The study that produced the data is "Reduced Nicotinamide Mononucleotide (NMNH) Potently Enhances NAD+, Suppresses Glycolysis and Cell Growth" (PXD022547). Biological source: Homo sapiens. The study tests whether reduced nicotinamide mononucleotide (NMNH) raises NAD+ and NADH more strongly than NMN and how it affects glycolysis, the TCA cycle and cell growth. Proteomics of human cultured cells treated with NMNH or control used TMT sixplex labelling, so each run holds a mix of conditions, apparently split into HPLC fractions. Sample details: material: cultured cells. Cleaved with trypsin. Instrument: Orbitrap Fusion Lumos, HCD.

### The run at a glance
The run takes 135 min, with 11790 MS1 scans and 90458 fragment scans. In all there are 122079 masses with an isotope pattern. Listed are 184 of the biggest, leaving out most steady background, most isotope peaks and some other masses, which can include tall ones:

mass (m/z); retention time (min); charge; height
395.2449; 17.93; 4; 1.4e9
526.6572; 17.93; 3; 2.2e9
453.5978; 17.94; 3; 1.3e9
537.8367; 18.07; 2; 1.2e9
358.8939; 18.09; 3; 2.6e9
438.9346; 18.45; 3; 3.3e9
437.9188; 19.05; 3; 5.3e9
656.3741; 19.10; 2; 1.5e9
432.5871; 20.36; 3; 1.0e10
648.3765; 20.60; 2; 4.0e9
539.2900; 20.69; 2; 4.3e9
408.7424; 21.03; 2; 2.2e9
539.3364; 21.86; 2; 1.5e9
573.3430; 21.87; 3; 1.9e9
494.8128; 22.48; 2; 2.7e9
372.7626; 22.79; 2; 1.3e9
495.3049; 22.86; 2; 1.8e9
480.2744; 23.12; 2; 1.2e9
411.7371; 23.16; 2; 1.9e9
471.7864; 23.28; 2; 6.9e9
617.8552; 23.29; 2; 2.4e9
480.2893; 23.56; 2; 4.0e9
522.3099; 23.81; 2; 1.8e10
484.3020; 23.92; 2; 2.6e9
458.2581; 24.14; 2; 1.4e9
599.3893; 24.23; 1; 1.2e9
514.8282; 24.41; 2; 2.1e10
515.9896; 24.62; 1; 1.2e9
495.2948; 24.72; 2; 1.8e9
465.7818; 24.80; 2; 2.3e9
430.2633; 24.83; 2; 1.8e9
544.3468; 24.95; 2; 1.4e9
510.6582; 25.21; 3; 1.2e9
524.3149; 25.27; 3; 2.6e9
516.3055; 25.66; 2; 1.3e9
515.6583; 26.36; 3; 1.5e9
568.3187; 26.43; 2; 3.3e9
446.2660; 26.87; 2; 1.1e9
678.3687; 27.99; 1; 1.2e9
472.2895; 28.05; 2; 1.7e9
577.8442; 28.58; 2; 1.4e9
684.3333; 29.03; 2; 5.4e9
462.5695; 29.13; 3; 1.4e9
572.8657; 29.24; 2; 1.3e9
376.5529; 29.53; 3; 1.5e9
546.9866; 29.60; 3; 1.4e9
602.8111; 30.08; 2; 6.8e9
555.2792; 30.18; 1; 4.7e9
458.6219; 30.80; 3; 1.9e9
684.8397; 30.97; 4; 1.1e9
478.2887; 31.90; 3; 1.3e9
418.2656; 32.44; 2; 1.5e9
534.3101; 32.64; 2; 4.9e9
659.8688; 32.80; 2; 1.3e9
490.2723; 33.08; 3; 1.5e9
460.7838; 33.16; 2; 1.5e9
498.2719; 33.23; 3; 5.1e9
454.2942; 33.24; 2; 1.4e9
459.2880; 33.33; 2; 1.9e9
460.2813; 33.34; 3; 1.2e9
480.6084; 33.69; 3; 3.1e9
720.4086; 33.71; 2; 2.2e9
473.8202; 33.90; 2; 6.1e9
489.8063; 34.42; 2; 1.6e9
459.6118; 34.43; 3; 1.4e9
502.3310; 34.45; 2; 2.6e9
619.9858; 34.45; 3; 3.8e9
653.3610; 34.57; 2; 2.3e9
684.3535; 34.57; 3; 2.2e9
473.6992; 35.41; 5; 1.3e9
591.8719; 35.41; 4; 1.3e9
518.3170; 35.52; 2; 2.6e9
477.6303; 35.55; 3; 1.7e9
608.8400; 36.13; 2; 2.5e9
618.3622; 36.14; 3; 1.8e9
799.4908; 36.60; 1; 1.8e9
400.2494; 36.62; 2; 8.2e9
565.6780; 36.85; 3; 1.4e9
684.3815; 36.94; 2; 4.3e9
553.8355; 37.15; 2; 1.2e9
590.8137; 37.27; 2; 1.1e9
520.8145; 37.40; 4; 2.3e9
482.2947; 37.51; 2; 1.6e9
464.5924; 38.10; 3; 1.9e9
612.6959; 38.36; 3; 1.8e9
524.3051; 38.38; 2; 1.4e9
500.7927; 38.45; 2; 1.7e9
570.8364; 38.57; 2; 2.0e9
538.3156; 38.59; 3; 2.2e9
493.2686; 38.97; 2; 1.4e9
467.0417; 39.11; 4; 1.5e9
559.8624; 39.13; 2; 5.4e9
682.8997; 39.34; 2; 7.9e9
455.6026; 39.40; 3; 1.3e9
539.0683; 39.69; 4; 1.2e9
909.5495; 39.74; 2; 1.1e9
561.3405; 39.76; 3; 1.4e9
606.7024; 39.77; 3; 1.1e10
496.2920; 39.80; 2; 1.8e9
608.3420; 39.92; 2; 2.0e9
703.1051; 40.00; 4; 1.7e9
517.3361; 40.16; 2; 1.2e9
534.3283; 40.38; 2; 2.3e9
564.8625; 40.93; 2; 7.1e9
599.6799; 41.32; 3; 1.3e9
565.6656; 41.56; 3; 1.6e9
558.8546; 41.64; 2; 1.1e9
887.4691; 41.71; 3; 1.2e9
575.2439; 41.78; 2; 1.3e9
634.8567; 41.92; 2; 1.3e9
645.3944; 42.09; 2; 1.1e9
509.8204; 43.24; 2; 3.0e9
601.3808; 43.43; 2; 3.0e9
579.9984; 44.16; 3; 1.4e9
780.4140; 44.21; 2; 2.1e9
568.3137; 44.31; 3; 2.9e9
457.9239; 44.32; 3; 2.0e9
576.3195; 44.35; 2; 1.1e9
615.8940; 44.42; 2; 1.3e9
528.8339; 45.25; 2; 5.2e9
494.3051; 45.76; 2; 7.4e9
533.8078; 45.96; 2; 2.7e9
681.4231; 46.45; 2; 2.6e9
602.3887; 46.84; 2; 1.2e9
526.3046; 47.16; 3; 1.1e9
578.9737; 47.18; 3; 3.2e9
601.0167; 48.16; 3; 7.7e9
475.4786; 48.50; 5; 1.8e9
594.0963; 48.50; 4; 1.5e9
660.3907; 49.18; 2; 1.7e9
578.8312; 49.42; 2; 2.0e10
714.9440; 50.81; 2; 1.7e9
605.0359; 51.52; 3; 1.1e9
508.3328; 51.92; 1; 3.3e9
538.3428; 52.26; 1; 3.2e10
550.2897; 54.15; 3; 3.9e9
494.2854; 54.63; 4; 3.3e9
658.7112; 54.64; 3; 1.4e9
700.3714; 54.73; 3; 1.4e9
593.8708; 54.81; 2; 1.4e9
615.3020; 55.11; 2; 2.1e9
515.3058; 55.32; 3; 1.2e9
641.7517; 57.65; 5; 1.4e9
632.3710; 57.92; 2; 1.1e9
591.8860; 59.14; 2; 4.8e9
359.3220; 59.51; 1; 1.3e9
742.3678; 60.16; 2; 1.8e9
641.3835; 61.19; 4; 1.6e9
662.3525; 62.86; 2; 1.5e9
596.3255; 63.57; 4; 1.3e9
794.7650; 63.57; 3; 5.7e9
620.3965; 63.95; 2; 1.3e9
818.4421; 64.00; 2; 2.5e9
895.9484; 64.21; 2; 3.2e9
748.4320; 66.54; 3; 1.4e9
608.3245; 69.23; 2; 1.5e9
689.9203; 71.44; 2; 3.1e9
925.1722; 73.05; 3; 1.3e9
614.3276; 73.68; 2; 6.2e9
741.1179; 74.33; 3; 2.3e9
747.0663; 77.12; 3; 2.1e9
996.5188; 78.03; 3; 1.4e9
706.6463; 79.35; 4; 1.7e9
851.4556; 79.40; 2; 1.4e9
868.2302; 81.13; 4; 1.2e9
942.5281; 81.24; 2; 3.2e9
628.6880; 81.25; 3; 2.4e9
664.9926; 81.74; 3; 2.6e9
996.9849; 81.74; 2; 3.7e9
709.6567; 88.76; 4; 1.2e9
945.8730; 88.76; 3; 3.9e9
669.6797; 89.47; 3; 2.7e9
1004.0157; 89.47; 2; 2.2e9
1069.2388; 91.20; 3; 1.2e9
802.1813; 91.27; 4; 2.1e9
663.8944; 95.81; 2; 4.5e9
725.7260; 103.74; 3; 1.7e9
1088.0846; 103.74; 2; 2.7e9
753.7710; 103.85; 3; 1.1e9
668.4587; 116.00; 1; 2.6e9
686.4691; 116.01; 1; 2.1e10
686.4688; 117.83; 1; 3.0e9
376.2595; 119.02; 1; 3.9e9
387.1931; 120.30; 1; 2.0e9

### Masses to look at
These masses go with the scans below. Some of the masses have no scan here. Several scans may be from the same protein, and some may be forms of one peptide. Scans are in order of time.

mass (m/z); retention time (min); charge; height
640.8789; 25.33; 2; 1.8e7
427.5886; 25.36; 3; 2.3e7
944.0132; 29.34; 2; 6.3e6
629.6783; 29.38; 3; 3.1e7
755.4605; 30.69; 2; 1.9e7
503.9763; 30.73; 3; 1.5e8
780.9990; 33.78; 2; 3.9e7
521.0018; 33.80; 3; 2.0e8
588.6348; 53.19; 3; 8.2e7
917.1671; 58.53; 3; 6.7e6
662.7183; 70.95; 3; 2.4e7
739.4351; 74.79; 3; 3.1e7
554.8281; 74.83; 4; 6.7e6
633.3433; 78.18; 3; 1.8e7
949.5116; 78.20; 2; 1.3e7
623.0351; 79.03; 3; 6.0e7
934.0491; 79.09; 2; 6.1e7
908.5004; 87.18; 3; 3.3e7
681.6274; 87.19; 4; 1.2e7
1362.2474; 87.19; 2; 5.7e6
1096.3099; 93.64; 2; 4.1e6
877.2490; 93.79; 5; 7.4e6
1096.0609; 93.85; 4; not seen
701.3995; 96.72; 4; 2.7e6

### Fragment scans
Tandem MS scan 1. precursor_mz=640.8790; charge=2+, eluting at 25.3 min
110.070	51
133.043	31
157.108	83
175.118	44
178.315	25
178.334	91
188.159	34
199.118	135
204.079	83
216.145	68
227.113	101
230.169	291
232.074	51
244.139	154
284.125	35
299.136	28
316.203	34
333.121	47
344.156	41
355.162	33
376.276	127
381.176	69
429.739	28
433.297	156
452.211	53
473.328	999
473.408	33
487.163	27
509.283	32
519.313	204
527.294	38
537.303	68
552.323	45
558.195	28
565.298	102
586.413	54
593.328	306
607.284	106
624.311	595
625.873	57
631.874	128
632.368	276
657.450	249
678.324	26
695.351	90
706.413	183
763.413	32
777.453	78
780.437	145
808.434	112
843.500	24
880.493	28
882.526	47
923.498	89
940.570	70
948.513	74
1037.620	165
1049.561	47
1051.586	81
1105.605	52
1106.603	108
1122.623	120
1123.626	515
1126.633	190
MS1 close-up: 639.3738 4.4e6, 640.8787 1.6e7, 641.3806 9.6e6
Interpreted peaks:
m/z 376.276: y1 +K[+229.1629]
m/z 473.328: y2 +P
m/z 586.413: y3 +I
m/z 657.450: y4 +A
m/z 940.570: y7 +PAD
m/z 1037.620: y8 +P
m/z 519.313: y8^2+
m/z 244.139: b2 +RS
m/z 509.283: b5 +PPA
m/z 624.311: b6 +D
m/z 695.351: b7 +A
m/z 808.434: b8 +I
m/z 227.113: b2-NH3
m/z 607.284: b6-NH3
m/z 678.324: b7-NH3
m/z 216.145: a2
m/z 780.437: a8
m/z 631.874: parent-H2O^2+
m/z 632.368: parent-NH3^2+
m/z 284.125: internal PAD
m/z 355.162: internal PADA
m/z 381.176: internal PPAD
m/z 452.211: internal PPADA
m/z 565.298: internal PPADAI
m/z 230.169: cleaved tag
Putative peptide: RSPPADAIPK[+229.1629] (99%)

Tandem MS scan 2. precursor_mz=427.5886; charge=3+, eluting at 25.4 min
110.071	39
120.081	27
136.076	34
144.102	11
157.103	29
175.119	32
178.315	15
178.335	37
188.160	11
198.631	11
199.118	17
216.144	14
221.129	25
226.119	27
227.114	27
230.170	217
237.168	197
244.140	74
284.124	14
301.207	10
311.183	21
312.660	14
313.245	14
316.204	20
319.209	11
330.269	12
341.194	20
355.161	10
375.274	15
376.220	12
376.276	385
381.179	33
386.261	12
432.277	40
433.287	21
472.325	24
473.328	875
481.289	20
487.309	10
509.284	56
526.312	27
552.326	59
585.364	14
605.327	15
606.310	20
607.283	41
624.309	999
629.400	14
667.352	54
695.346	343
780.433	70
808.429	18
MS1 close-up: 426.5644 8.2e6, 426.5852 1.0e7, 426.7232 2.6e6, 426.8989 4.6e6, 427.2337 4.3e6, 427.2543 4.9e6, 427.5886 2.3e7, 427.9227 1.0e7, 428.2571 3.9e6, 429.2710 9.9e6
The same neutral mass as scan 1, at another charge and at about the same time. The peaks in common include scan 1's b2, b5, b6, b7, b8, y1 and y2.
Interpreted peaks:
m/z 376.276: y1 +K[+229.1629]
m/z 473.328: y2 +P
m/z 237.168: y2^2+
m/z 244.140: b2 +RS
m/z 341.194: b3 +P
m/z 509.284: b5 +PA
m/z 624.309: b6 +D
m/z 312.660: b6^2+
m/z 695.346: b7 +A
m/z 808.429: b8 +I
m/z 227.114: b2-NH3
m/z 607.283: b6-NH3
m/z 216.144: a2
m/z 481.289: a5
m/z 667.352: a7
m/z 780.433: a8
m/z 284.124: internal PAD
m/z 355.161: internal PADA
m/z 381.179: internal PPAD
m/z 230.170: cleaved tag
Putative peptide: RSPPADAIPK[+229.1629] (99%)

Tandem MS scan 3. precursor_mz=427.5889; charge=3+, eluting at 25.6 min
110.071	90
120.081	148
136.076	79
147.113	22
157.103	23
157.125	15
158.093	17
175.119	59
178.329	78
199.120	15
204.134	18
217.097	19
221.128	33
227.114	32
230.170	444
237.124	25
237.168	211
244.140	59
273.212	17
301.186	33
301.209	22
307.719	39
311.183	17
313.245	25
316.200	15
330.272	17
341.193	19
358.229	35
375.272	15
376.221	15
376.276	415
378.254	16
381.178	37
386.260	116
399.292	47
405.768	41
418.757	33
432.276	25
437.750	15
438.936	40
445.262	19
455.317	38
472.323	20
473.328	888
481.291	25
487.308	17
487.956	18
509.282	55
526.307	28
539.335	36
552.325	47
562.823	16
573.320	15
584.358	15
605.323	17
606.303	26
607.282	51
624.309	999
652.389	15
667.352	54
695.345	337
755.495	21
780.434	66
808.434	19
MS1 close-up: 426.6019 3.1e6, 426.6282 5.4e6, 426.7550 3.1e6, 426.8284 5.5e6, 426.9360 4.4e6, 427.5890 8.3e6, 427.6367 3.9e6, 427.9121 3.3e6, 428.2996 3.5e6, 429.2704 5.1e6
The same precursor as scan 2 and at about the same time. Recurring here: that scan's b3, b5, b6, b7, b8, y1, y2 and y2^2+.
Interpreted peaks:
m/z 376.276: y1 +K[+229.1629]
m/z 473.328: y2 +P
m/z 237.168: y2^2+
m/z 244.140: b2 +RS
m/z 341.193: b3 +P
m/z 509.282: b5 +PA
m/z 624.309: b6 +D
m/z 695.345: b7 +A
m/z 808.434: b8 +I
m/z 455.317: y2-H2O
m/z 227.114: b2-NH3
m/z 606.303: b6-H2O
m/z 607.282: b6-NH3
m/z 481.291: a5
m/z 667.352: a7
m/z 780.434: a8
m/z 381.178: internal PPAD
m/z 230.170: cleaved tag
Putative peptide: RSPPADAIPK[+229.1629] (99%)

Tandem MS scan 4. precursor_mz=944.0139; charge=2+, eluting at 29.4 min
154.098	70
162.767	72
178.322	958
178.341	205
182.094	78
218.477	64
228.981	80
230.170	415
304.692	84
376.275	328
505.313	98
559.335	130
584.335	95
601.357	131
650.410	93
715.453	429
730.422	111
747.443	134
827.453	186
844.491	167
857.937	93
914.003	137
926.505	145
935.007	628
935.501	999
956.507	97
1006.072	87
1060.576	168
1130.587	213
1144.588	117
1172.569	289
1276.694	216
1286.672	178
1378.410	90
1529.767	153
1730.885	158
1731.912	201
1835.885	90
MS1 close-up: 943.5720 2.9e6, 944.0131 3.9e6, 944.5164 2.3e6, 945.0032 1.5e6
Interpreted peaks:
m/z 376.275: y1 +K[+229.1629]
m/z 505.313: y2 +E
m/z 715.453: y4 +PL
m/z 844.491: y5 +E
m/z 1060.576: y7 +ES
m/z 1286.672: y9 +PE
m/z 601.357: b3 +[+229.1629]-SQR
m/z 827.453: b5 +PE
m/z 956.507: b6 +E
m/z 1172.569: b8 +SE
m/z 584.335: b3-NH3
m/z 935.007: parent-H2O^2+
m/z 935.501: parent-NH3^2+
m/z 230.170: cleaved tag
Putative peptide: [+229.1629]-SQRPEESEPLEK[+229.1629] (99%)

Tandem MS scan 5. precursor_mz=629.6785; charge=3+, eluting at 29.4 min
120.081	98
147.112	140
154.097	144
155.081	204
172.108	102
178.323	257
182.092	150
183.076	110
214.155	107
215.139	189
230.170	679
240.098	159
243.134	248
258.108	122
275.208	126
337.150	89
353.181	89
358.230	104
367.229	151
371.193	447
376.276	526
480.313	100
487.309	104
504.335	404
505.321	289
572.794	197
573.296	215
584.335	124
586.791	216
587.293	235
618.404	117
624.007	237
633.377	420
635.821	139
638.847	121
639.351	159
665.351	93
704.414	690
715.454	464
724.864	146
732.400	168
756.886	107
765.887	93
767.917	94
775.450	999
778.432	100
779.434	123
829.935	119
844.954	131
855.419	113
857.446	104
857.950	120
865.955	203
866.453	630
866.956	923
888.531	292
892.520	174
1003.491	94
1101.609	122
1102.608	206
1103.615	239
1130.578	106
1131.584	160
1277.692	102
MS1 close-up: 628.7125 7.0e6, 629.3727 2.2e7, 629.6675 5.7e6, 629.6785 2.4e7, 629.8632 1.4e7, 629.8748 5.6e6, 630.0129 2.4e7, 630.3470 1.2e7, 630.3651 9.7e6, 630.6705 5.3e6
The same neutral mass as scan 4, at another charge and at about the same time. Recurring here: scan 4's y1, y2 and y4.
Interpreted peaks:
m/z 376.276: y1 +K[+229.1629]
m/z 505.321: y2 +E
m/z 618.404: y3 +L
m/z 715.454: y4 +P
m/z 358.230: y4^2+
m/z 586.791: b8^2+
m/z 487.309: y2-H2O
m/z 584.335: b3-NH3
m/z 624.007: parent-NH3^3+
m/z 230.170: cleaved tag
m/z 587.293: b8^2+ isotope
Putative peptide: [+229.1629]-SQRPEESEPLEK[+229.1629] (90%)

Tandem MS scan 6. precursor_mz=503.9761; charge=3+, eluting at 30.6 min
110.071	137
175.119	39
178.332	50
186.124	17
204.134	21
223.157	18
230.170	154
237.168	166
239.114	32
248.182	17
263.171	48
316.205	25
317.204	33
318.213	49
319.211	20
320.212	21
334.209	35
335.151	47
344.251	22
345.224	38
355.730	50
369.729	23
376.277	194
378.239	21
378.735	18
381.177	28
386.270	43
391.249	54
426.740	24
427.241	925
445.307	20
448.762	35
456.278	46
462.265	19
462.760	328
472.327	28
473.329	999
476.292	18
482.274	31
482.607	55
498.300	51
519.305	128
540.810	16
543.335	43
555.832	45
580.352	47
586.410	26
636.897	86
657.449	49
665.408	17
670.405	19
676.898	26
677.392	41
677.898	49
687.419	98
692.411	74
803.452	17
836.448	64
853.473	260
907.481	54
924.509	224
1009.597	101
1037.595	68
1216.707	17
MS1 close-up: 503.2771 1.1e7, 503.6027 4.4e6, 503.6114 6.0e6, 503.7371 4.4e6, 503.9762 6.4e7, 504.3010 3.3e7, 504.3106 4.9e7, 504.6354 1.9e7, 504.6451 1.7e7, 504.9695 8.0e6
Relative to scan 3, this peptide measures about 229.16 Da heavier. Shared peaks include that scan's y1, y2 and y2^2+. Shifted by that mass: scan 3's b6 to 853.473, b7 to 924.509, b8 to 1037.595.
Interpreted peaks:
m/z 376.277: y1 +K[+229.1629]
m/z 473.329: y2 +P
m/z 237.168: y2^2+
m/z 586.410: y3 +I
m/z 657.449: y4 +A
m/z 386.270: b1 +[+229.1629]-R
m/z 334.209: b4^2+ +SPP
m/z 369.729: b5^2+ +A
m/z 853.473: b6 +D
m/z 427.241: b6^2+
m/z 924.509: b7 +A
m/z 462.760: b7^2+
m/z 1037.595: b8 +I
m/z 519.305: b8^2+
m/z 456.278: b2-NH3
m/z 836.448: b6-NH3
m/z 907.481: b7-NH3
m/z 445.307: a2
m/z 1009.597: a8
m/z 498.300: parent-NH3^3+
m/z 381.177: internal PPAD
m/z 230.170: cleaved tag
Putative peptide: [+229.1629]-RSPPADAIPK[+229.1629] (99%)

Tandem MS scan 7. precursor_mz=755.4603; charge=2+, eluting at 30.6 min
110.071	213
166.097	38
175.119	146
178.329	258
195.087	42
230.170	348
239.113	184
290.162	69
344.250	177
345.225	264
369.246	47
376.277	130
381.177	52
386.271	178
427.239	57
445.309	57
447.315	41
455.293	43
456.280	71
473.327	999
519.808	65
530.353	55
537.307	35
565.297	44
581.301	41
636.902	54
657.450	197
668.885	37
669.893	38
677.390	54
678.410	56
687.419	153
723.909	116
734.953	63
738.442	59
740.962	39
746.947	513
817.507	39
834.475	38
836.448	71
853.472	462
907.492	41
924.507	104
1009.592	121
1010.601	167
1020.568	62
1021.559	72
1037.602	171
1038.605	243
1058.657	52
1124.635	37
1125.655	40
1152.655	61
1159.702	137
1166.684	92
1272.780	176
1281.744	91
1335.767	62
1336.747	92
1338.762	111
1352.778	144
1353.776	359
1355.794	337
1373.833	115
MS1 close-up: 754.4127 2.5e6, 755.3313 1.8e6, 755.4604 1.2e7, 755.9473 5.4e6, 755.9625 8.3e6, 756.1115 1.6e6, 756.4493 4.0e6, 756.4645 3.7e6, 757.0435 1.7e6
Same neutral mass as scan 6, at another charge and at about the same time. Shared peaks include that scan's b1, b6, b6^2+, b7, b8, y1, y2 and y4.
Interpreted peaks:
m/z 376.277: y1 +K[+229.1629]
m/z 473.327: y2 +P
m/z 657.450: y4 +AI
m/z 1124.635: y9
m/z 386.271: b1 +[+229.1629]-R
m/z 738.442: b5
m/z 853.472: b6 +D
m/z 427.239: b6^2+
m/z 924.507: b7 +A
m/z 1037.602: b8 +I
m/z 455.293: b2-H2O
m/z 456.280: b2-NH3
m/z 836.448: b6-NH3
m/z 907.492: b7-NH3
m/z 1020.568: b8-NH3
m/z 445.309: a2
m/z 1009.592: a8
m/z 746.947: parent-NH3^2+
m/z 381.177: internal PPAD
m/z 565.297: internal PPADAI
m/z 230.170: cleaved tag
Putative peptide: [+229.1629]-RSPPADAIPK[+229.1629] (99%)

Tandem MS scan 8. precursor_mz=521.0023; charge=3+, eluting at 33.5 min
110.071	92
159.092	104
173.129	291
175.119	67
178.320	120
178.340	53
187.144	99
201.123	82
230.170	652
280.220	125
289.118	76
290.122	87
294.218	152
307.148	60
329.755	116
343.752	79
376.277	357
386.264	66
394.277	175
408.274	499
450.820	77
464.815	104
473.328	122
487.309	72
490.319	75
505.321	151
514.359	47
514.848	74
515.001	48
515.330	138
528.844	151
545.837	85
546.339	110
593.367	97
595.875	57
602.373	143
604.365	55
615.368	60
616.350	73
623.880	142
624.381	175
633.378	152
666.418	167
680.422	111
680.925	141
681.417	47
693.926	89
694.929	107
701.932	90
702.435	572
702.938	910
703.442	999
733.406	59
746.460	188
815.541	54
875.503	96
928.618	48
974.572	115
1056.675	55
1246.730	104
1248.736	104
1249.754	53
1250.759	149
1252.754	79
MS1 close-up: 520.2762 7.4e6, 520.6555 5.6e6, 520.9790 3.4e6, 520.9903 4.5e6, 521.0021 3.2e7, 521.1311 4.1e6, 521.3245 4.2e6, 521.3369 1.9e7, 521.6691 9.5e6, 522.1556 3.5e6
Interpreted peaks:
m/z 376.277: y1 +K[+229.1629]
m/z 505.321: y2 +E
m/z 633.378: y3 +Q
m/z 746.460: y4 +L
m/z 875.503: y5 +E
m/z 974.572: y6 +V
m/z 294.218: b1^2+ +[+229.1629]-K[+229.1629]
m/z 343.752: b2^2+ +V
m/z 815.541: b3 +E
m/z 408.274: b3^2+
m/z 928.618: b4 +L
m/z 464.815: b4^2+
m/z 1056.675: b5 +Q
m/z 528.844: b5^2+
m/z 593.367: b6^2+ +E
m/z 487.309: y2-H2O
m/z 615.368: y3-H2O
m/z 616.350: y3-NH3
m/z 515.001: parent-H2O^3+
m/z 515.330: parent-NH3^3+
m/z 230.170: cleaved tag
Putative peptide: [+229.1629]-K[+229.1629]VELQEK[+229.1629] (99%)

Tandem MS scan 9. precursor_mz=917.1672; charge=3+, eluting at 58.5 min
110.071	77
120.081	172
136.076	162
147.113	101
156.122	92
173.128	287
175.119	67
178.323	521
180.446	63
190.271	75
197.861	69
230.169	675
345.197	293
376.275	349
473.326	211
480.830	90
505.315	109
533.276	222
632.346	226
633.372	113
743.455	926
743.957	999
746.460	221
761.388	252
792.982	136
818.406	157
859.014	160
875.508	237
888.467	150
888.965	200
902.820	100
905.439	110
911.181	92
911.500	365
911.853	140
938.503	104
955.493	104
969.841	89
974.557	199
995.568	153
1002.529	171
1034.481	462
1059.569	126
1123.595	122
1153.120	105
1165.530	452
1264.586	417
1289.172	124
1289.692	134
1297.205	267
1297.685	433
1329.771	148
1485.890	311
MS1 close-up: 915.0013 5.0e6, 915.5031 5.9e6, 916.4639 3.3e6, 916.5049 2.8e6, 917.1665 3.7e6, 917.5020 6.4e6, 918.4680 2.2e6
Compared with scan 8, the neutral mass is about 1188.49 Da heavier. Shared peaks include that scan's y1, y2, y3, y4, y5 and y6. Shifted by that mass, divided by the ion's charge: that scan's b1^2+ to 888.467 (b13^2+ here), b3^2+ to 1002.529 (b15^2+ here).
Interpreted peaks:
m/z 376.275: y1 +K[+229.1629]
m/z 505.315: y2 +E
m/z 633.372: y3 +Q
m/z 746.460: y4 +L
m/z 875.508: y5 +E
m/z 974.557: y6 +V
m/z 1485.890: y9 +PGK[+229.1629]
m/z 743.455: y9^2+
m/z 792.982: y10^2+ +V
m/z 1059.569: y15^2+
m/z 345.197: b1 +[+229.1629]-D
m/z 533.276: b3 +TS
m/z 632.346: b4 +V
m/z 761.388: b5 +E
m/z 818.406: b6 +G
m/z 905.439: b7 +S
m/z 1034.481: b8 +E
m/z 1165.530: b9 +M
m/z 1264.586: b10 +V
m/z 888.467: b13^2+ +PGK[+229.1629]
m/z 1002.529: b15^2+ +VE
m/z 911.181: parent-H2O^3+
m/z 911.500: parent-NH3^3+
m/z 230.169: cleaved tag
m/z 743.957: y9^2+ isotope
m/z 888.965: b13^2+ isotope
Putative peptide: [+229.1629]-DTSVEGSEMVPGK[+229.1629]VELQEK[+229.1629] (99%)

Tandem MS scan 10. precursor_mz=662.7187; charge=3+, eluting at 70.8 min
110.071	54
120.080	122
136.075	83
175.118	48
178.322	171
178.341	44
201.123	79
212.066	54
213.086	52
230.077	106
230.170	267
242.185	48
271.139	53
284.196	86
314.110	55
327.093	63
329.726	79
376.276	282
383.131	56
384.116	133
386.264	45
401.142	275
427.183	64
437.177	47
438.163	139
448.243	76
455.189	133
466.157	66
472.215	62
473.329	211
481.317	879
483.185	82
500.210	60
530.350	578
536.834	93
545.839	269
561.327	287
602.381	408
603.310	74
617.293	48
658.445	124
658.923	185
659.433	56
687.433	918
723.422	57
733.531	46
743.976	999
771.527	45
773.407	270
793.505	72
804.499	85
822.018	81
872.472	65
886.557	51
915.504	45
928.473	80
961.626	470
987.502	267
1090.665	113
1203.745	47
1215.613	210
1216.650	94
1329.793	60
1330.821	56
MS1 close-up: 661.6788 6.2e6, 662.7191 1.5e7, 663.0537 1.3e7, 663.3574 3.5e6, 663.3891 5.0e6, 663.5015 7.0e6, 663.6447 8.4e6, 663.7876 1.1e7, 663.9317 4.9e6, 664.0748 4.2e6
Interpreted peaks:
m/z 376.276: y1 +K[+229.1629]
m/z 733.531: y2 +K[+229.1629]
m/z 961.626: y4 +PM
m/z 481.317: y4^2+
m/z 1090.665: y5 +E
m/z 545.839: y5^2+
m/z 1203.745: y6 +L
m/z 602.381: y6^2+
m/z 658.923: y7^2+ +L
m/z 687.433: y8^2+ +G
m/z 743.976: y9^2+ +I
m/z 793.505: y10^2+ +V
m/z 822.018: y11^2+ +G
m/z 230.077: b2 +DN
m/z 401.142: b4 +NG
m/z 500.210: b5 +V
m/z 536.834: y5-H2O^2+
m/z 212.066: b2-H2O
m/z 327.093: b3-NH3
m/z 383.131: b4-H2O
m/z 384.116: b4-NH3
m/z 483.185: b5-NH3
m/z 472.215: a5
m/z 271.139: internal NGV
m/z 284.196: internal IGL
m/z 230.170: cleaved tag
Putative peptide: DNNGVIGLLEPMK[+229.1629]K[+229.1629] (99%)

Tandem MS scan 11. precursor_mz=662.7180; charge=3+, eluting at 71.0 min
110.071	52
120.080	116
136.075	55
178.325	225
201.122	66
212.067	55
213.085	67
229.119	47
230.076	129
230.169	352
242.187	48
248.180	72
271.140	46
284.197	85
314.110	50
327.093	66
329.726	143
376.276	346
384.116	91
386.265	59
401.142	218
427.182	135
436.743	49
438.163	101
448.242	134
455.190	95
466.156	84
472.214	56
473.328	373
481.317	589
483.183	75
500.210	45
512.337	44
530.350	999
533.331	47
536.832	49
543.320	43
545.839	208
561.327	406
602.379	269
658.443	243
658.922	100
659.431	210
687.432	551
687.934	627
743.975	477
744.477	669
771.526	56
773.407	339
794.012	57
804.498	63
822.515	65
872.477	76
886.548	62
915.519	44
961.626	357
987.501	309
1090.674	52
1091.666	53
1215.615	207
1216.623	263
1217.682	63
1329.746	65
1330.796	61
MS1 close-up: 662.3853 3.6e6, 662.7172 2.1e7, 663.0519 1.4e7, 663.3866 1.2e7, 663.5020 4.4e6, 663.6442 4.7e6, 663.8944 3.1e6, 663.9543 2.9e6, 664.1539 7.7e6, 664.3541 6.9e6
The same precursor as scan 10 and at about the same time. Shared peaks include that scan's y4, y4^2+, y5, y5^2+, y6^2+, y7^2+, y8^2+ and y9^2+.
Interpreted peaks:
m/z 376.276: y1 +K[+229.1629]
m/z 961.626: y4 +PMK[+229.1629]
m/z 481.317: y4^2+
m/z 1090.674: y5 +E
m/z 545.839: y5^2+
m/z 602.379: y6^2+ +L
m/z 658.922: y7^2+ +L
m/z 687.432: y8^2+ +G
m/z 743.975: y9^2+ +I
m/z 230.076: b2 +DN
m/z 401.142: b4 +NG
m/z 500.210: b5 +V
m/z 536.832: y5-H2O^2+
m/z 212.067: b2-H2O
m/z 327.093: b3-NH3
m/z 384.116: b4-NH3
m/z 483.183: b5-NH3
m/z 472.214: a5
m/z 271.140: internal NGV
m/z 284.197: internal IGL
m/z 230.169: cleaved tag
m/z 687.934: y8^2+ isotope
m/z 744.477: y9^2+ isotope
Putative peptide: DNNGVIGLLEPMK[+229.1629]K[+229.1629] (99%)

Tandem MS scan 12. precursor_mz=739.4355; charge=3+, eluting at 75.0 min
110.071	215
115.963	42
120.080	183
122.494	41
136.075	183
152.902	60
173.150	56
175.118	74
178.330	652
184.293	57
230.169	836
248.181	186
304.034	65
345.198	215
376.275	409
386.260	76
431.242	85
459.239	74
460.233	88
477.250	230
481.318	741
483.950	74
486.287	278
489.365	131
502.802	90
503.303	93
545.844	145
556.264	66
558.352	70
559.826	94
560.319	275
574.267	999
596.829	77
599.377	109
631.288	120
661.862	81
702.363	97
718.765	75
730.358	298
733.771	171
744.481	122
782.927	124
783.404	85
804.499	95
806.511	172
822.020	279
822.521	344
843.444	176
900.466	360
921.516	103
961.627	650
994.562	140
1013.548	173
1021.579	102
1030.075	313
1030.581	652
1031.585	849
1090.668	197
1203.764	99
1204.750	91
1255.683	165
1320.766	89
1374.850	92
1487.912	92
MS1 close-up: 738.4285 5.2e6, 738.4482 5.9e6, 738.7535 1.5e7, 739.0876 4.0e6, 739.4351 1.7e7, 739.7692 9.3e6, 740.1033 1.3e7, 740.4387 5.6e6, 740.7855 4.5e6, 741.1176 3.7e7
Against scan 10, the neutral mass is about 230.15 Da heavier. Recurring here: that scan's y1, y4, y4^2+, y5, y5^2+, y6 and y11^2+. Moved by the same mass: that scan's b4 to 631.288, b5 to 730.358.
Interpreted peaks:
m/z 376.275: y1 +K[+229.1629]
m/z 961.627: y4 +PMK[+229.1629]
m/z 481.318: y4^2+
m/z 1090.668: y5 +E
m/z 545.844: y5^2+
m/z 1203.764: y6 +L
m/z 822.020: y11^2+
m/z 345.198: b1 +[+229.1629]-D
m/z 459.239: b2 +N
m/z 574.267: b3 +N[+0.9840]
m/z 631.288: b4 +G
m/z 730.358: b5 +V
m/z 843.444: b6 +I
m/z 900.466: b7 +G
m/z 1013.548: b8 +L
m/z 1255.683: b10 +LE
m/z 556.264: b3-H2O
m/z 431.242: a2
m/z 702.363: a5
m/z 733.771: parent-NH3^3+
m/z 230.169: cleaved tag
m/z 822.521: y11^2+ isotope
Putative peptide: [+229.1629]-DNN[+0.9840]GVIGLLEPMK[+229.1629]K[+229.1629] (98%)

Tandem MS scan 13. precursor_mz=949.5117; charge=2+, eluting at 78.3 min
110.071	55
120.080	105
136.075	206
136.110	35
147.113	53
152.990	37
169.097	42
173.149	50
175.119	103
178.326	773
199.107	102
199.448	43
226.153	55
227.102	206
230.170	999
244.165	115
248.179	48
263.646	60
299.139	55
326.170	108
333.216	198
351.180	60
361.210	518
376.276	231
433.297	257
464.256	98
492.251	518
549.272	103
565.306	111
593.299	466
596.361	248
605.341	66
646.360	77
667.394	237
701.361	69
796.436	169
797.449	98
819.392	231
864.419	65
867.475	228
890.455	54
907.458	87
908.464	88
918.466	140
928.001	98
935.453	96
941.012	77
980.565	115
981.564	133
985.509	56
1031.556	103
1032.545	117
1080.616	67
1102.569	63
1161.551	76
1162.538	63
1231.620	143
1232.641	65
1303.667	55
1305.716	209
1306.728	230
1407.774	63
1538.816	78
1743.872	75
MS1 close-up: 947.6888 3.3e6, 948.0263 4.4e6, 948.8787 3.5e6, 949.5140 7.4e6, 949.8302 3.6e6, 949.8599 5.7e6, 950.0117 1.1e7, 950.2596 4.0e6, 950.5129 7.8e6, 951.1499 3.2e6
Interpreted peaks:
m/z 376.276: y1 +K[+229.1629]
m/z 433.297: y2 +G
m/z 596.361: y3 +Y
m/z 667.394: y4 +A
m/z 796.436: y5 +E
m/z 867.475: y6 +A
m/z 980.565: y7 +L
m/z 1305.716: y10 +PEV
m/z 361.210: b1 +[+229.1629]-M
m/z 492.251: b2 +M
m/z 593.299: b3 +T
m/z 819.392: b5 +PE
m/z 918.466: b6 +V
m/z 1031.556: b7 +L
m/z 1102.569: b8 +A
m/z 1231.620: b9 +E
m/z 333.216: a1
m/z 464.256: a2
m/z 565.306: a3
m/z 941.012: parent-NH3^2+
m/z 199.107: internal TP
m/z 227.102: internal PE
m/z 326.170: internal PEV
m/z 136.075: imm Y
m/z 230.170: cleaved tag
m/z 981.564: y7 isotope
m/z 1306.728: y10 isotope
Putative peptide: [+229.1629]-MMTPEVLAEAYGK[+229.1629] (99%)

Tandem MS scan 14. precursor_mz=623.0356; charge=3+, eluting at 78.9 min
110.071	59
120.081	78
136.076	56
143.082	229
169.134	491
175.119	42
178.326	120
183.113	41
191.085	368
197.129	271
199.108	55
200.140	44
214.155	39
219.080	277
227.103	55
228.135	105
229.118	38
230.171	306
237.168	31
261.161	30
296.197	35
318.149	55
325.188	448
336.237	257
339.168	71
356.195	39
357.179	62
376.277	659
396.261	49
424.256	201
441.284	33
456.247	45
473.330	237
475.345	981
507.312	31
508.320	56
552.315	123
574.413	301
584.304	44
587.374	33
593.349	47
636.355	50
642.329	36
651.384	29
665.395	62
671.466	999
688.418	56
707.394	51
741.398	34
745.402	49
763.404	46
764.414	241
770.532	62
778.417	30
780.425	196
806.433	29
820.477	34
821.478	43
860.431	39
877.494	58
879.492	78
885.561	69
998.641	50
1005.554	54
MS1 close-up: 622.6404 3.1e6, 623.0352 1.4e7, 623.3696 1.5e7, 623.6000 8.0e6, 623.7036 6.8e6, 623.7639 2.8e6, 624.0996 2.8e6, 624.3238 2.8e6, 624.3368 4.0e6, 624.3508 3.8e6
Interpreted peaks:
m/z 376.277: y1 +K[+229.1629]
m/z 475.345: y2 +V
m/z 574.413: y3 +V
m/z 671.466: y4 +P
m/z 336.237: y4^2+
m/z 770.532: y5 +V
m/z 885.561: y6 +D
m/z 998.641: y7 +L
m/z 219.080: b2 +SM
m/z 318.149: b3 +V
m/z 642.329: b6 +PVQ
m/z 741.398: b7 +V
m/z 191.085: a2
m/z 169.134: internal VP-CO
m/z 197.129: internal VP
m/z 200.140: internal VQ-CO
m/z 228.135: internal VQ
m/z 229.118: internal LD
m/z 296.197: internal VPV
m/z 325.188: internal PVQ
m/z 356.195: internal QVQ
m/z 357.179: internal QLD
m/z 424.256: internal VPVQ
m/z 456.247: internal VQLD
m/z 552.315: internal PVQVQ
m/z 665.395: internal PVQVQL
m/z 230.171: cleaved tag
Putative peptide: SMVPVQVQLDVPVVK[+229.1629] (99%)

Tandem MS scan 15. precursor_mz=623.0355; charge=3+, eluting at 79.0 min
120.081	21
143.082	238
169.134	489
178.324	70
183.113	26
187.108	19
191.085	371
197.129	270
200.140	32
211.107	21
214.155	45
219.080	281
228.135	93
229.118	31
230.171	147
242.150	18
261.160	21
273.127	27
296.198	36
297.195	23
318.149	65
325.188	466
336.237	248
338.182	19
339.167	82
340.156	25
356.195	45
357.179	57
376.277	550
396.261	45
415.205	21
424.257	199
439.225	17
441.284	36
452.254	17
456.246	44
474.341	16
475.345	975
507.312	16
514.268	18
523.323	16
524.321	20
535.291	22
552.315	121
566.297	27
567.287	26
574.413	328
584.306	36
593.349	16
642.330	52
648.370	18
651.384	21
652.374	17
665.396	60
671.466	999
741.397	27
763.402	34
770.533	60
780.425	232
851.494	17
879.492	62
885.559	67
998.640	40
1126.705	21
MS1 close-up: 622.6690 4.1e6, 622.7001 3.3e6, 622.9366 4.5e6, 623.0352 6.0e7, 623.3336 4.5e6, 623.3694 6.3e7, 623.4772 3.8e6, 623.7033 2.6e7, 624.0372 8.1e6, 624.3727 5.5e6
Same precursor as scan 14 and at about the same time. Recurring here: scan 14's y1, y2, y3, y4, y4^2+, y5, y6 and y7.
Interpreted peaks:
m/z 376.277: y1 +K[+229.1629]
m/z 475.345: y2 +V
m/z 574.413: y3 +V
m/z 671.466: y4 +P
m/z 336.237: y4^2+
m/z 770.533: y5 +V
m/z 885.559: y6 +D
m/z 998.640: y7 +L
m/z 1126.705: y8 +Q
m/z 219.080: b2 +SM
m/z 318.149: b3 +V
m/z 415.205: b4 +P
m/z 514.268: b5 +V
m/z 642.330: b6 +Q
m/z 741.397: b7 +V
m/z 191.085: a2
m/z 169.134: internal VP-CO
m/z 197.129: internal VP
m/z 200.140: internal VQ-CO
m/z 214.155: internal QL-CO
m/z 228.135: internal VQ
m/z 229.118: internal LD
m/z 242.150: internal QL
m/z 296.198: internal VPV
m/z 325.188: internal PVQ
m/z 356.195: internal QVQ
m/z 357.179: internal QLD
m/z 424.257: internal VPVQ
m/z 456.246: internal VQLD
m/z 552.315: internal PVQVQ
m/z 665.396: internal PVQVQL
m/z 230.171: cleaved tag
Putative peptide: SMVPVQVQLDVPVVK[+229.1629] (99%)

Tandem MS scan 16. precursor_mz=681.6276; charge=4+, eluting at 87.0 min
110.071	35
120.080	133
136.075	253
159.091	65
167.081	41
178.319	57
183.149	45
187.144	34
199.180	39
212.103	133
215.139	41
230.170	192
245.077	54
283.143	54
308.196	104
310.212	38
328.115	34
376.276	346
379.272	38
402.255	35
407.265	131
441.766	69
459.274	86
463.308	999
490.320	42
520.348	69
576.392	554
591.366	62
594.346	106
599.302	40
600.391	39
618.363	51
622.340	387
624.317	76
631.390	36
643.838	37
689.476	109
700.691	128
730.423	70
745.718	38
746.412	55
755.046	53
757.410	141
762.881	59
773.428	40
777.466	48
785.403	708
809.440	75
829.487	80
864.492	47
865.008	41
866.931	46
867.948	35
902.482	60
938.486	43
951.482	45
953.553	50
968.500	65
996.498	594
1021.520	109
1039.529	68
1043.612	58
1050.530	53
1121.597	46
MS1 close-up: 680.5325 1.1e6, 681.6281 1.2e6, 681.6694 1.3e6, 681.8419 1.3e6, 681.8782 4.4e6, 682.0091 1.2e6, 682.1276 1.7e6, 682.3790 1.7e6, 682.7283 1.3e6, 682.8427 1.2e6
Interpreted peaks:
m/z 376.276: y1 +K[+229.1629]
m/z 463.308: y2 +S
m/z 576.392: y3 +I
m/z 689.476: y4 +L
m/z 402.255: b2 +[+229.1629]-TA
m/z 459.274: b3 +G
m/z 622.340: b4 +Y
m/z 785.403: b5 +Y
m/z 996.498: b7 +PN
m/z 594.346: a4
m/z 757.410: a5
m/z 968.500: a7
m/z 187.144: internal TL-CO
m/z 212.103: internal PN
m/z 215.139: internal TL
m/z 245.077: internal DE
m/z 308.196: internal PPL
m/z 310.212: internal PLV
m/z 407.265: internal PPLV
m/z 520.348: internal PPLVL
m/z 618.363: internal PNPPLV
m/z 136.075: imm Y
m/z 230.170: cleaved tag
Putative peptide: [+229.1629]-TAGYYPNPPLVLSSDETLISK[+229.1629] (90%)

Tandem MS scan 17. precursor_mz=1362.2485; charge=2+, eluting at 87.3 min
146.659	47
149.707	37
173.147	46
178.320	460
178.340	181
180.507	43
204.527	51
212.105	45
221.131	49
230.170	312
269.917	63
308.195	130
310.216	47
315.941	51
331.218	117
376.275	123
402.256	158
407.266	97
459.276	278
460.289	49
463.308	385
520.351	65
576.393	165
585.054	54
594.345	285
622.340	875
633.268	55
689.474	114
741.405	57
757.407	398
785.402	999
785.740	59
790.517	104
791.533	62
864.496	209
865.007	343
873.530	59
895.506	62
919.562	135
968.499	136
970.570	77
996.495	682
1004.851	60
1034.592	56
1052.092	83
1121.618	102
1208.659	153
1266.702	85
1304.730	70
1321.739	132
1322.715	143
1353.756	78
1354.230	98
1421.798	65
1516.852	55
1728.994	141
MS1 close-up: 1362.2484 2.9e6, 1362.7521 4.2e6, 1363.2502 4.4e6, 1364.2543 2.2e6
The same neutral mass as scan 16, at another charge and at about the same time. The peaks in common include that scan's b3, b4, b5, b7, y1, y2, y3 and y4.
Interpreted peaks:
m/z 376.275: y1 +K[+229.1629]
m/z 463.308: y2 +S
m/z 576.393: y3 +I
m/z 689.474: y4 +L
m/z 790.517: y5 +T
m/z 919.562: y6 +E
m/z 1034.592: y7 +D
m/z 1121.618: y8 +S
m/z 1208.659: y9 +S
m/z 1321.739: y10 +L
m/z 864.496: y14^2+
m/z 331.218: b1 +[+229.1629]-T
m/z 402.256: b2 +A
m/z 459.276: b3 +G
m/z 622.340: b4 +Y
m/z 785.402: b5 +Y
m/z 996.495: b7 +PN
m/z 1516.852: y12-NH3
m/z 594.345: a4
m/z 757.407: a5
m/z 968.499: a7
m/z 212.105: internal PN
m/z 308.195: internal PPL
m/z 407.266: internal PPLV
m/z 520.351: internal PPLVL
m/z 230.170: cleaved tag
Putative peptide: [+229.1629]-TAGYYPNPPLVLSSDETLISK[+229.1629] (99%)

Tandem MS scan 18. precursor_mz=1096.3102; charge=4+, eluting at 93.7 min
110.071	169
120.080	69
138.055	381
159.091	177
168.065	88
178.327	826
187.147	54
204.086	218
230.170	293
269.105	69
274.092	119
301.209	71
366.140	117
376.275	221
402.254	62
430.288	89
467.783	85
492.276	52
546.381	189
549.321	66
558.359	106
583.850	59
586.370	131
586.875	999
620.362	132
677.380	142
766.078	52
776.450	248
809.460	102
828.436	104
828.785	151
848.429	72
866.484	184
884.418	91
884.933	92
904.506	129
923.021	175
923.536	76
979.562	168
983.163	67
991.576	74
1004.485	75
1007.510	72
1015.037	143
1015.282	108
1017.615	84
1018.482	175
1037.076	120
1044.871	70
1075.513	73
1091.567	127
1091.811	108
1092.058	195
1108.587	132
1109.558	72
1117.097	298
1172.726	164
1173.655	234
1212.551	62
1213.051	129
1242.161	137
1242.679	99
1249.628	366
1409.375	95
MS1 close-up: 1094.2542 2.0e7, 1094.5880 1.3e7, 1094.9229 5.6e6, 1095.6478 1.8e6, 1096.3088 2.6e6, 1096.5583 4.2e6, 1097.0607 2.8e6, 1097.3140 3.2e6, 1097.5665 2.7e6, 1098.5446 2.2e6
Interpreted peaks:
m/z 376.275: y1 +K[+229.1629]
m/z 546.381: y3 +AV
m/z 558.359: y6^2+ +PK[+229.1629]D
m/z 1172.726: y7 +G
m/z 586.875: y7^2+
m/z 809.460: y11^2+
m/z 866.484: y12^2+ +N
m/z 923.021: y13^2+ +I
m/z 979.562: y14^2+ +I
m/z 1037.076: y15^2+ +D
m/z 1117.097: y16^2+ +C[+57.0215]
m/z 1173.655: y17^2+ +I
m/z 1242.161: y18^2+ +H
m/z 828.436: y18^3+
m/z 1044.871: y23^3+
m/z 301.209: b1 +[+229.1629]-A
m/z 402.254: b2 +T
m/z 549.321: b3 +F
m/z 620.362: b4 +A
m/z 677.380: b5 +G
m/z 776.450: b6 +V
m/z 904.506: b7 +Q
m/z 1249.628: b10 +TED
m/z 1018.482: b16^2+
m/z 1212.551: b19^2+ +IC[+57.0215]D
m/z 1108.587: y16-NH3^2+
m/z 1091.567: parent-H2O^4+
m/z 1091.811: parent-NH3^4+
m/z 269.105: internal MH
m/z 110.071: imm H
m/z 120.080: imm F
m/z 159.091: imm W
m/z 230.170: cleaved tag
m/z 1092.058: parent-NH3^4+ isotope
m/z 1213.051: b19^2+ isotope
Putative peptide: [+229.1629]-ATFAGVQTEDWGQFMHIC[+57.0215]DIINTTQDGPK[+229.1629]DAVK[+229.1629] picked at isotope +1 (99%)

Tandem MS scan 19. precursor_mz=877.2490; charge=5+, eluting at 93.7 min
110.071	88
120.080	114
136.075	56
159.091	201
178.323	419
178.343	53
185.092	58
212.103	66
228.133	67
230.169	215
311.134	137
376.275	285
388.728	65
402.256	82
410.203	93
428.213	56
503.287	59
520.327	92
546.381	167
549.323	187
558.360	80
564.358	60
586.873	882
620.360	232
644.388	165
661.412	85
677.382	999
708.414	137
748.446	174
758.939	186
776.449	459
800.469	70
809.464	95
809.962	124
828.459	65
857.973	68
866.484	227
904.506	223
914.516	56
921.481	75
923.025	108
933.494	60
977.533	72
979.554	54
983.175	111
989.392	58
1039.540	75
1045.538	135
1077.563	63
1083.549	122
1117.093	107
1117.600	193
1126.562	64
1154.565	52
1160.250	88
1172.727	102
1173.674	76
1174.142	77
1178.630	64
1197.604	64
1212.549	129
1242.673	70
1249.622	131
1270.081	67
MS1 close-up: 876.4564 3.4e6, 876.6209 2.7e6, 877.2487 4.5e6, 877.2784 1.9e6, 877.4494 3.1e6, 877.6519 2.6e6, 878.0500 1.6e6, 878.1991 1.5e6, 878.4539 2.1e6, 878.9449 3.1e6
Interpreted peaks:
m/z 376.275: y1 +K[+229.1629]
m/z 546.381: y3 +AV
m/z 661.412: y4 +D
m/z 558.360: y6^2+ +PK[+229.1629]
m/z 1172.727: y7 +G
m/z 586.873: y7^2+
m/z 644.388: y8^2+ +D
m/z 708.414: y9^2+ +Q
m/z 758.939: y10^2+ +T
m/z 809.464: y11^2+ +T
m/z 866.484: y12^2+ +N
m/z 923.025: y13^2+ +I
m/z 1117.093: y16^2+ +C[+57.0215]DI
m/z 402.256: b2 +[+229.1629]-AT
m/z 549.323: b3 +F
m/z 620.360: b4 +A
m/z 677.382: b5 +G
m/z 776.449: b6 +V
m/z 904.506: b7 +Q
m/z 1249.622: b10 +TED
m/z 1212.549: b19^2+
m/z 857.973: y12-NH3^2+
m/z 914.516: y13-NH3^2+
m/z 228.133: internal VQ
m/z 110.071: imm H
m/z 120.080: imm F
m/z 159.091: imm W
m/z 230.169: cleaved tag
m/z 809.962: y11^2+ isotope
m/z 1117.600: y16^2+ isotope
Putative peptide: [+229.1629]-ATFAGVQTEDWGQFMHIC[+57.0215]DIINTTQDGPK[+229.1629]DAVK[+229.1629] picked at isotope +1 (99%)

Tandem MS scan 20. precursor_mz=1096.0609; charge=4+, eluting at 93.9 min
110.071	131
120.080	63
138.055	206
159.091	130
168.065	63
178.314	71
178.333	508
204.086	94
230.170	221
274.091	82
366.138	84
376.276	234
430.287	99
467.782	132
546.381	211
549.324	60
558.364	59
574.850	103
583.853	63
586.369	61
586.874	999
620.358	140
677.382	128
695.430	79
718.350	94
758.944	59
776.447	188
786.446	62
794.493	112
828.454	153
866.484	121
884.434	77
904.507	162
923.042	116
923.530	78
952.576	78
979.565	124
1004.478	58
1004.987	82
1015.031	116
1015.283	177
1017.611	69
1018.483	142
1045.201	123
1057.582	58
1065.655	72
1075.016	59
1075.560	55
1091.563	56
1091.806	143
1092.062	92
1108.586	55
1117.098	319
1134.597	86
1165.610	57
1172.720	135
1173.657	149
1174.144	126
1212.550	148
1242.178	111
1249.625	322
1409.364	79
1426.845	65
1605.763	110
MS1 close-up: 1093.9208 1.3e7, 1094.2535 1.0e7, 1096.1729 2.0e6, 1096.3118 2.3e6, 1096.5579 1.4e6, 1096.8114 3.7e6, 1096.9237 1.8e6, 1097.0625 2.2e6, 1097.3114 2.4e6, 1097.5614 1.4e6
Interpreted peaks:
m/z 376.276: y1 +K[+229.1629]
m/z 546.381: y3 +AV
m/z 558.364: y6^2+ +PK[+229.1629]D
m/z 586.874: y7^2+ +G
m/z 758.944: y10^2+ +TQD
m/z 866.484: y12^2+ +NT
m/z 979.565: y14^2+ +II
m/z 1117.098: y16^2+ +C[+57.0215]D
m/z 1173.657: y17^2+ +I
m/z 1242.178: y18^2+ +H
m/z 828.454: y18^3+
m/z 549.324: b3 +[+229.1629]-ATF
m/z 620.358: b4 +A
m/z 677.382: b5 +G
m/z 776.447: b6 +V
m/z 904.507: b7 +Q
m/z 1134.597: b9 +TE
m/z 1249.625: b10 +D
m/z 1018.483: b16^2+
m/z 1075.016: b17^2+ +I
m/z 1212.550: b19^2+ +C[+57.0215]D
m/z 1108.586: y16-NH3^2+
m/z 1091.563: parent-H2O^4+
m/z 1091.806: parent-NH3^4+
m/z 110.071: imm H
m/z 120.080: imm F
m/z 159.091: imm W
m/z 230.170: cleaved tag
m/z 1092.062: parent-NH3^4+ isotope
Putative peptide: [+229.1629]-ATFAGVQTEDWGQFMHIC[+57.0215]DIINTTQDGPK[+229.1629]DAVK[+229.1629] (99%)

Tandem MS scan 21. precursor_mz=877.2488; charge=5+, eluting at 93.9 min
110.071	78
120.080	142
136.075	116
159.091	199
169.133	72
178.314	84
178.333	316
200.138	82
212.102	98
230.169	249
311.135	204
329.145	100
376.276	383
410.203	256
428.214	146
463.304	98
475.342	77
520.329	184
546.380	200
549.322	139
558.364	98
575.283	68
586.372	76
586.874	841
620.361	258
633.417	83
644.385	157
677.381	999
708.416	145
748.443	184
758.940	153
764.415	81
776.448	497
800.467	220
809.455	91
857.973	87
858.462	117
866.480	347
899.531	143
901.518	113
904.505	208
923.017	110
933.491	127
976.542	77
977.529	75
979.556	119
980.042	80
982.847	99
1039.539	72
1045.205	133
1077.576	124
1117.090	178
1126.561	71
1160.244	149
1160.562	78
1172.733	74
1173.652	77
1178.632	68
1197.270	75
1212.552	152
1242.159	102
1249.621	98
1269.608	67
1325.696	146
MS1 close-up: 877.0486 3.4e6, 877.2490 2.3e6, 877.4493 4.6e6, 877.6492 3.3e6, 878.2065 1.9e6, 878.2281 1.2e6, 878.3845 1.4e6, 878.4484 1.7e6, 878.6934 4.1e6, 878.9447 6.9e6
Interpreted peaks:
m/z 376.276: y1 +K[+229.1629]
m/z 475.342: y2 +V
m/z 546.380: y3 +A
m/z 558.364: y6^2+ +PK[+229.1629]D
m/z 1172.733: y7 +G
m/z 586.874: y7^2+
m/z 644.385: y8^2+ +D
m/z 708.416: y9^2+ +Q
m/z 758.940: y10^2+ +T
m/z 809.455: y11^2+ +T
m/z 866.480: y12^2+ +N
m/z 923.017: y13^2+ +I
m/z 979.556: y14^2+ +I
m/z 1117.090: y16^2+ +C[+57.0215]D
m/z 1173.652: y17^2+ +I
m/z 1242.159: y18^2+ +H
m/z 982.847: y22^3+
m/z 549.322: b3 +[+229.1629]-ATF
m/z 620.361: b4 +A
m/z 677.381: b5 +G
m/z 776.448: b6 +V
m/z 904.505: b7 +Q
m/z 1249.621: b10 +TED
m/z 1212.552: b19^2+
m/z 800.467: y11-H2O^2+
m/z 857.973: y12-NH3^2+
m/z 110.071: imm H
m/z 120.080: imm F
m/z 159.091: imm W
m/z 230.169: cleaved tag
Putative peptide: [+229.1629]-ATFAGVQTEDWGQFMHIC[+57.0215]DIINTTQDGPK[+229.1629]DAVK[+229.1629] picked at isotope +1 (99%)

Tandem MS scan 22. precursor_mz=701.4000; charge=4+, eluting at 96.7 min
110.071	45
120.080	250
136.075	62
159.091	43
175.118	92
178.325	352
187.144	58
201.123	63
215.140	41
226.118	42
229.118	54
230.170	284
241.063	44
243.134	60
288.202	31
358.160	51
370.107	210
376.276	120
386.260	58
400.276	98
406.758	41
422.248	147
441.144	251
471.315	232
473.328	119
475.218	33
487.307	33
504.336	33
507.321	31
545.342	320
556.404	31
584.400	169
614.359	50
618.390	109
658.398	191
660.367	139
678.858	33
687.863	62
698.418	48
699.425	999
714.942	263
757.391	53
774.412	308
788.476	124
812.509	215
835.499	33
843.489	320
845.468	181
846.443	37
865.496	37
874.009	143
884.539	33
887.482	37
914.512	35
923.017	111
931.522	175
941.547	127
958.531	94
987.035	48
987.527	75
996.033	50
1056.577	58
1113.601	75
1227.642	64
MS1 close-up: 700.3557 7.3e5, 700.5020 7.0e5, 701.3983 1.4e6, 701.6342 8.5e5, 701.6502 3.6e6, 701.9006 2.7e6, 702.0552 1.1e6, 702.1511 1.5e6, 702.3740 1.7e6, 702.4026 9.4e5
Interpreted peaks:
m/z 175.118: y1 +R
m/z 288.202: y2 +L
m/z 545.342: y5 +GTV
m/z 660.367: y6 +N[+0.9840]
m/z 774.412: y7 +N
m/z 958.531: y9 +LA
m/z 658.398: y10^2+ +K[+229.1629]
m/z 714.942: y11^2+ +L
m/z 788.476: y12^2+ +F
m/z 874.009: y14^2+ +GN
m/z 931.522: y15^2+ +D
m/z 996.033: y16^2+ +E
m/z 400.276: b2 +[+229.1629]-GL
m/z 471.315: b3 +A
m/z 584.400: b4 +L
m/z 699.425: b5 +D
m/z 812.509: b6 +L
m/z 941.547: b7 +E
m/z 1056.577: b8 +D
m/z 1113.601: b9 +G
m/z 1227.642: b10 +N
m/z 757.391: y7-NH3
m/z 865.496: y14-NH3^2+
m/z 987.035: y16-H2O^2+
m/z 987.527: y16-NH3^2+
m/z 914.512: b13-NH3^2+
m/z 556.404: a4
m/z 201.123: internal TV
m/z 215.140: internal LE-CO
m/z 229.118: internal LD
m/z 243.134: internal LE
m/z 358.160: internal DLE
m/z 120.080: imm F
m/z 230.170: cleaved tag
Putative peptide: [+229.1629]-GLALDLEDGNFLK[+229.1629]LANN[+0.9840]GTVLR (98%)

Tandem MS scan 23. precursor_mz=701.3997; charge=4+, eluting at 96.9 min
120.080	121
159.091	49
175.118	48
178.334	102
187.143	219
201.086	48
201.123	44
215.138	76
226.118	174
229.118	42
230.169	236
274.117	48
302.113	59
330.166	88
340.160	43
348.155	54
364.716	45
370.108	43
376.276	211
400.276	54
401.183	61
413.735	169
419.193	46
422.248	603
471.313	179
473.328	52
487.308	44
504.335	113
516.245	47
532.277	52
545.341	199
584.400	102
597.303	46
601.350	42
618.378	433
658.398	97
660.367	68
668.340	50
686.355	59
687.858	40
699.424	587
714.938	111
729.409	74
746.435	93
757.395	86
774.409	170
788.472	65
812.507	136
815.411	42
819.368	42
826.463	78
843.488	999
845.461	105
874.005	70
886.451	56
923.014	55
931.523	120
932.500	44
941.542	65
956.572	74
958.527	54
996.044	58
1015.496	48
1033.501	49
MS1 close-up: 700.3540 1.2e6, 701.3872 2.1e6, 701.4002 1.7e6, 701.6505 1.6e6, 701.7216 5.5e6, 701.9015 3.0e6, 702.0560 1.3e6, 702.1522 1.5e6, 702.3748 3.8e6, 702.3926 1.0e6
The same precursor as scan 22 and at about the same time. Recurring here: that scan's y7, y9, y10^2+, y11^2+, y12^2+, y14^2+, y15^2+ and y16^2+.
Interpreted peaks:
m/z 175.118: y1 +R
m/z 545.341: y5
m/z 660.367: y6 +N[+0.9840]
m/z 774.409: y7 +N
m/z 958.527: y9 +LA
m/z 658.398: y10^2+ +K[+229.1629]
m/z 714.938: y11^2+ +L
m/z 788.472: y12^2+ +F
m/z 874.005: y14^2+ +GN
m/z 931.523: y15^2+ +D
m/z 996.044: y16^2+ +E
m/z 400.276: b2 +[+229.1629]-GL
m/z 471.313: b3 +A
m/z 584.400: b4 +L
m/z 699.424: b5 +D
m/z 812.507: b6 +L
m/z 941.542: b7 +E
m/z 757.395: y7-NH3
m/z 120.080: imm F
m/z 230.169: cleaved tag
Putative peptide: [+229.1629]-GLALDLEDGNFLK[+229.1629]LANN[+0.9840]GTVLR (98%)

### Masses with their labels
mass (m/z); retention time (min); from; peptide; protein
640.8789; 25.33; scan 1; RSPPADAIPK[+229.1629]; RCC1
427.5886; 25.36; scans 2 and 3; RSPPADAIPK[+229.1629]; RCC1
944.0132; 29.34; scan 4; [+229.1629]-SQRPEESEPLEK[+229.1629]; NT5DC1
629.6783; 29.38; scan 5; [+229.1629]-SQRPEESEPLEK[+229.1629]; NT5DC1
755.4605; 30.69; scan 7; [+229.1629]-RSPPADAIPK[+229.1629]; RCC1
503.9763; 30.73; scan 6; [+229.1629]-RSPPADAIPK[+229.1629]; RCC1
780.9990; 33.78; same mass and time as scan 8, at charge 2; [+229.1629]-K[+229.1629]VELQEK[+229.1629]; RCC1 (or a close relative)
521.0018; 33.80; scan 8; [+229.1629]-K[+229.1629]VELQEK[+229.1629]; RCC1 (or a close relative)
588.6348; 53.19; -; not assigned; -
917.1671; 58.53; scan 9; [+229.1629]-DTSVEGSEMVPGK[+229.1629]VELQEK[+229.1629]; RCC1
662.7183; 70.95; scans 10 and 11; DNNGVIGLLEPMK[+229.1629]K[+229.1629]; RCC1
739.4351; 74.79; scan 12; [+229.1629]-DNN[+0.9840]GVIGLLEPMK[+229.1629]K[+229.1629]; RCC1
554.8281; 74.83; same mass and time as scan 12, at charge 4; [+229.1629]-DNN[+0.9840]GVIGLLEPMK[+229.1629]K[+229.1629]; RCC1
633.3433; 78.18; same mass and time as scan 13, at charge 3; [+229.1629]-MMTPEVLAEAYGK[+229.1629]; NT5DC1
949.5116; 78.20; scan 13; [+229.1629]-MMTPEVLAEAYGK[+229.1629]; NT5DC1
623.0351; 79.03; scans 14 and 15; SMVPVQVQLDVPVVK[+229.1629]; RCC1
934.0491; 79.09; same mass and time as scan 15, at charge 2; SMVPVQVQLDVPVVK[+229.1629]; RCC1
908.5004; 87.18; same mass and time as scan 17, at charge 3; [+229.1629]-TAGYYPNPPLVLSSDETLISK[+229.1629]; NT5DC1
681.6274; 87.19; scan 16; [+229.1629]-TAGYYPNPPLVLSSDETLISK[+229.1629]; NT5DC1
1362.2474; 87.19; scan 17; [+229.1629]-TAGYYPNPPLVLSSDETLISK[+229.1629]; NT5DC1
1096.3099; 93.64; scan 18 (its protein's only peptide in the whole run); [+229.1629]-ATFAGVQTEDWGQFMHIC[+57.0215]DIINTTQDGPK[+229.1629]DAVK[+229.1629] picked at isotope +1; TOM1L1 (rests on one peptide)
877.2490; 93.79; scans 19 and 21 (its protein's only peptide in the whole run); [+229.1629]-ATFAGVQTEDWGQFMHIC[+57.0215]DIINTTQDGPK[+229.1629]DAVK[+229.1629] picked at isotope +1; TOM1L1 (rests on one peptide)
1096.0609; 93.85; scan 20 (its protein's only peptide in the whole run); [+229.1629]-ATFAGVQTEDWGQFMHIC[+57.0215]DIINTTQDGPK[+229.1629]DAVK[+229.1629]; TOM1L1 (rests on one peptide)
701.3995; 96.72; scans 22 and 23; [+229.1629]-GLALDLEDGNFLK[+229.1629]LANN[+0.9840]GTVLR; NT5DC1

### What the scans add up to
- Scans 1, 2, 3, 6, 7, 8, 9, 10, 11, 12, 14 and 15: 5 peptides of Regulator of chromosome condensation (RCC1, P18754). These scans cover residues 10-19, 102-120 and 148-176 of its 421 residues. 1 of the peptides could also come from a close relative.
- Scans 4, 5, 13, 16, 17, 22 and 23: 4 peptides of 5'-nucleotidase domain-containing protein 1 (NT5DC1, Q5TFE4). These scans cover residues 65-86, 93-105, 345-356 and 435-455 of its 455 residues.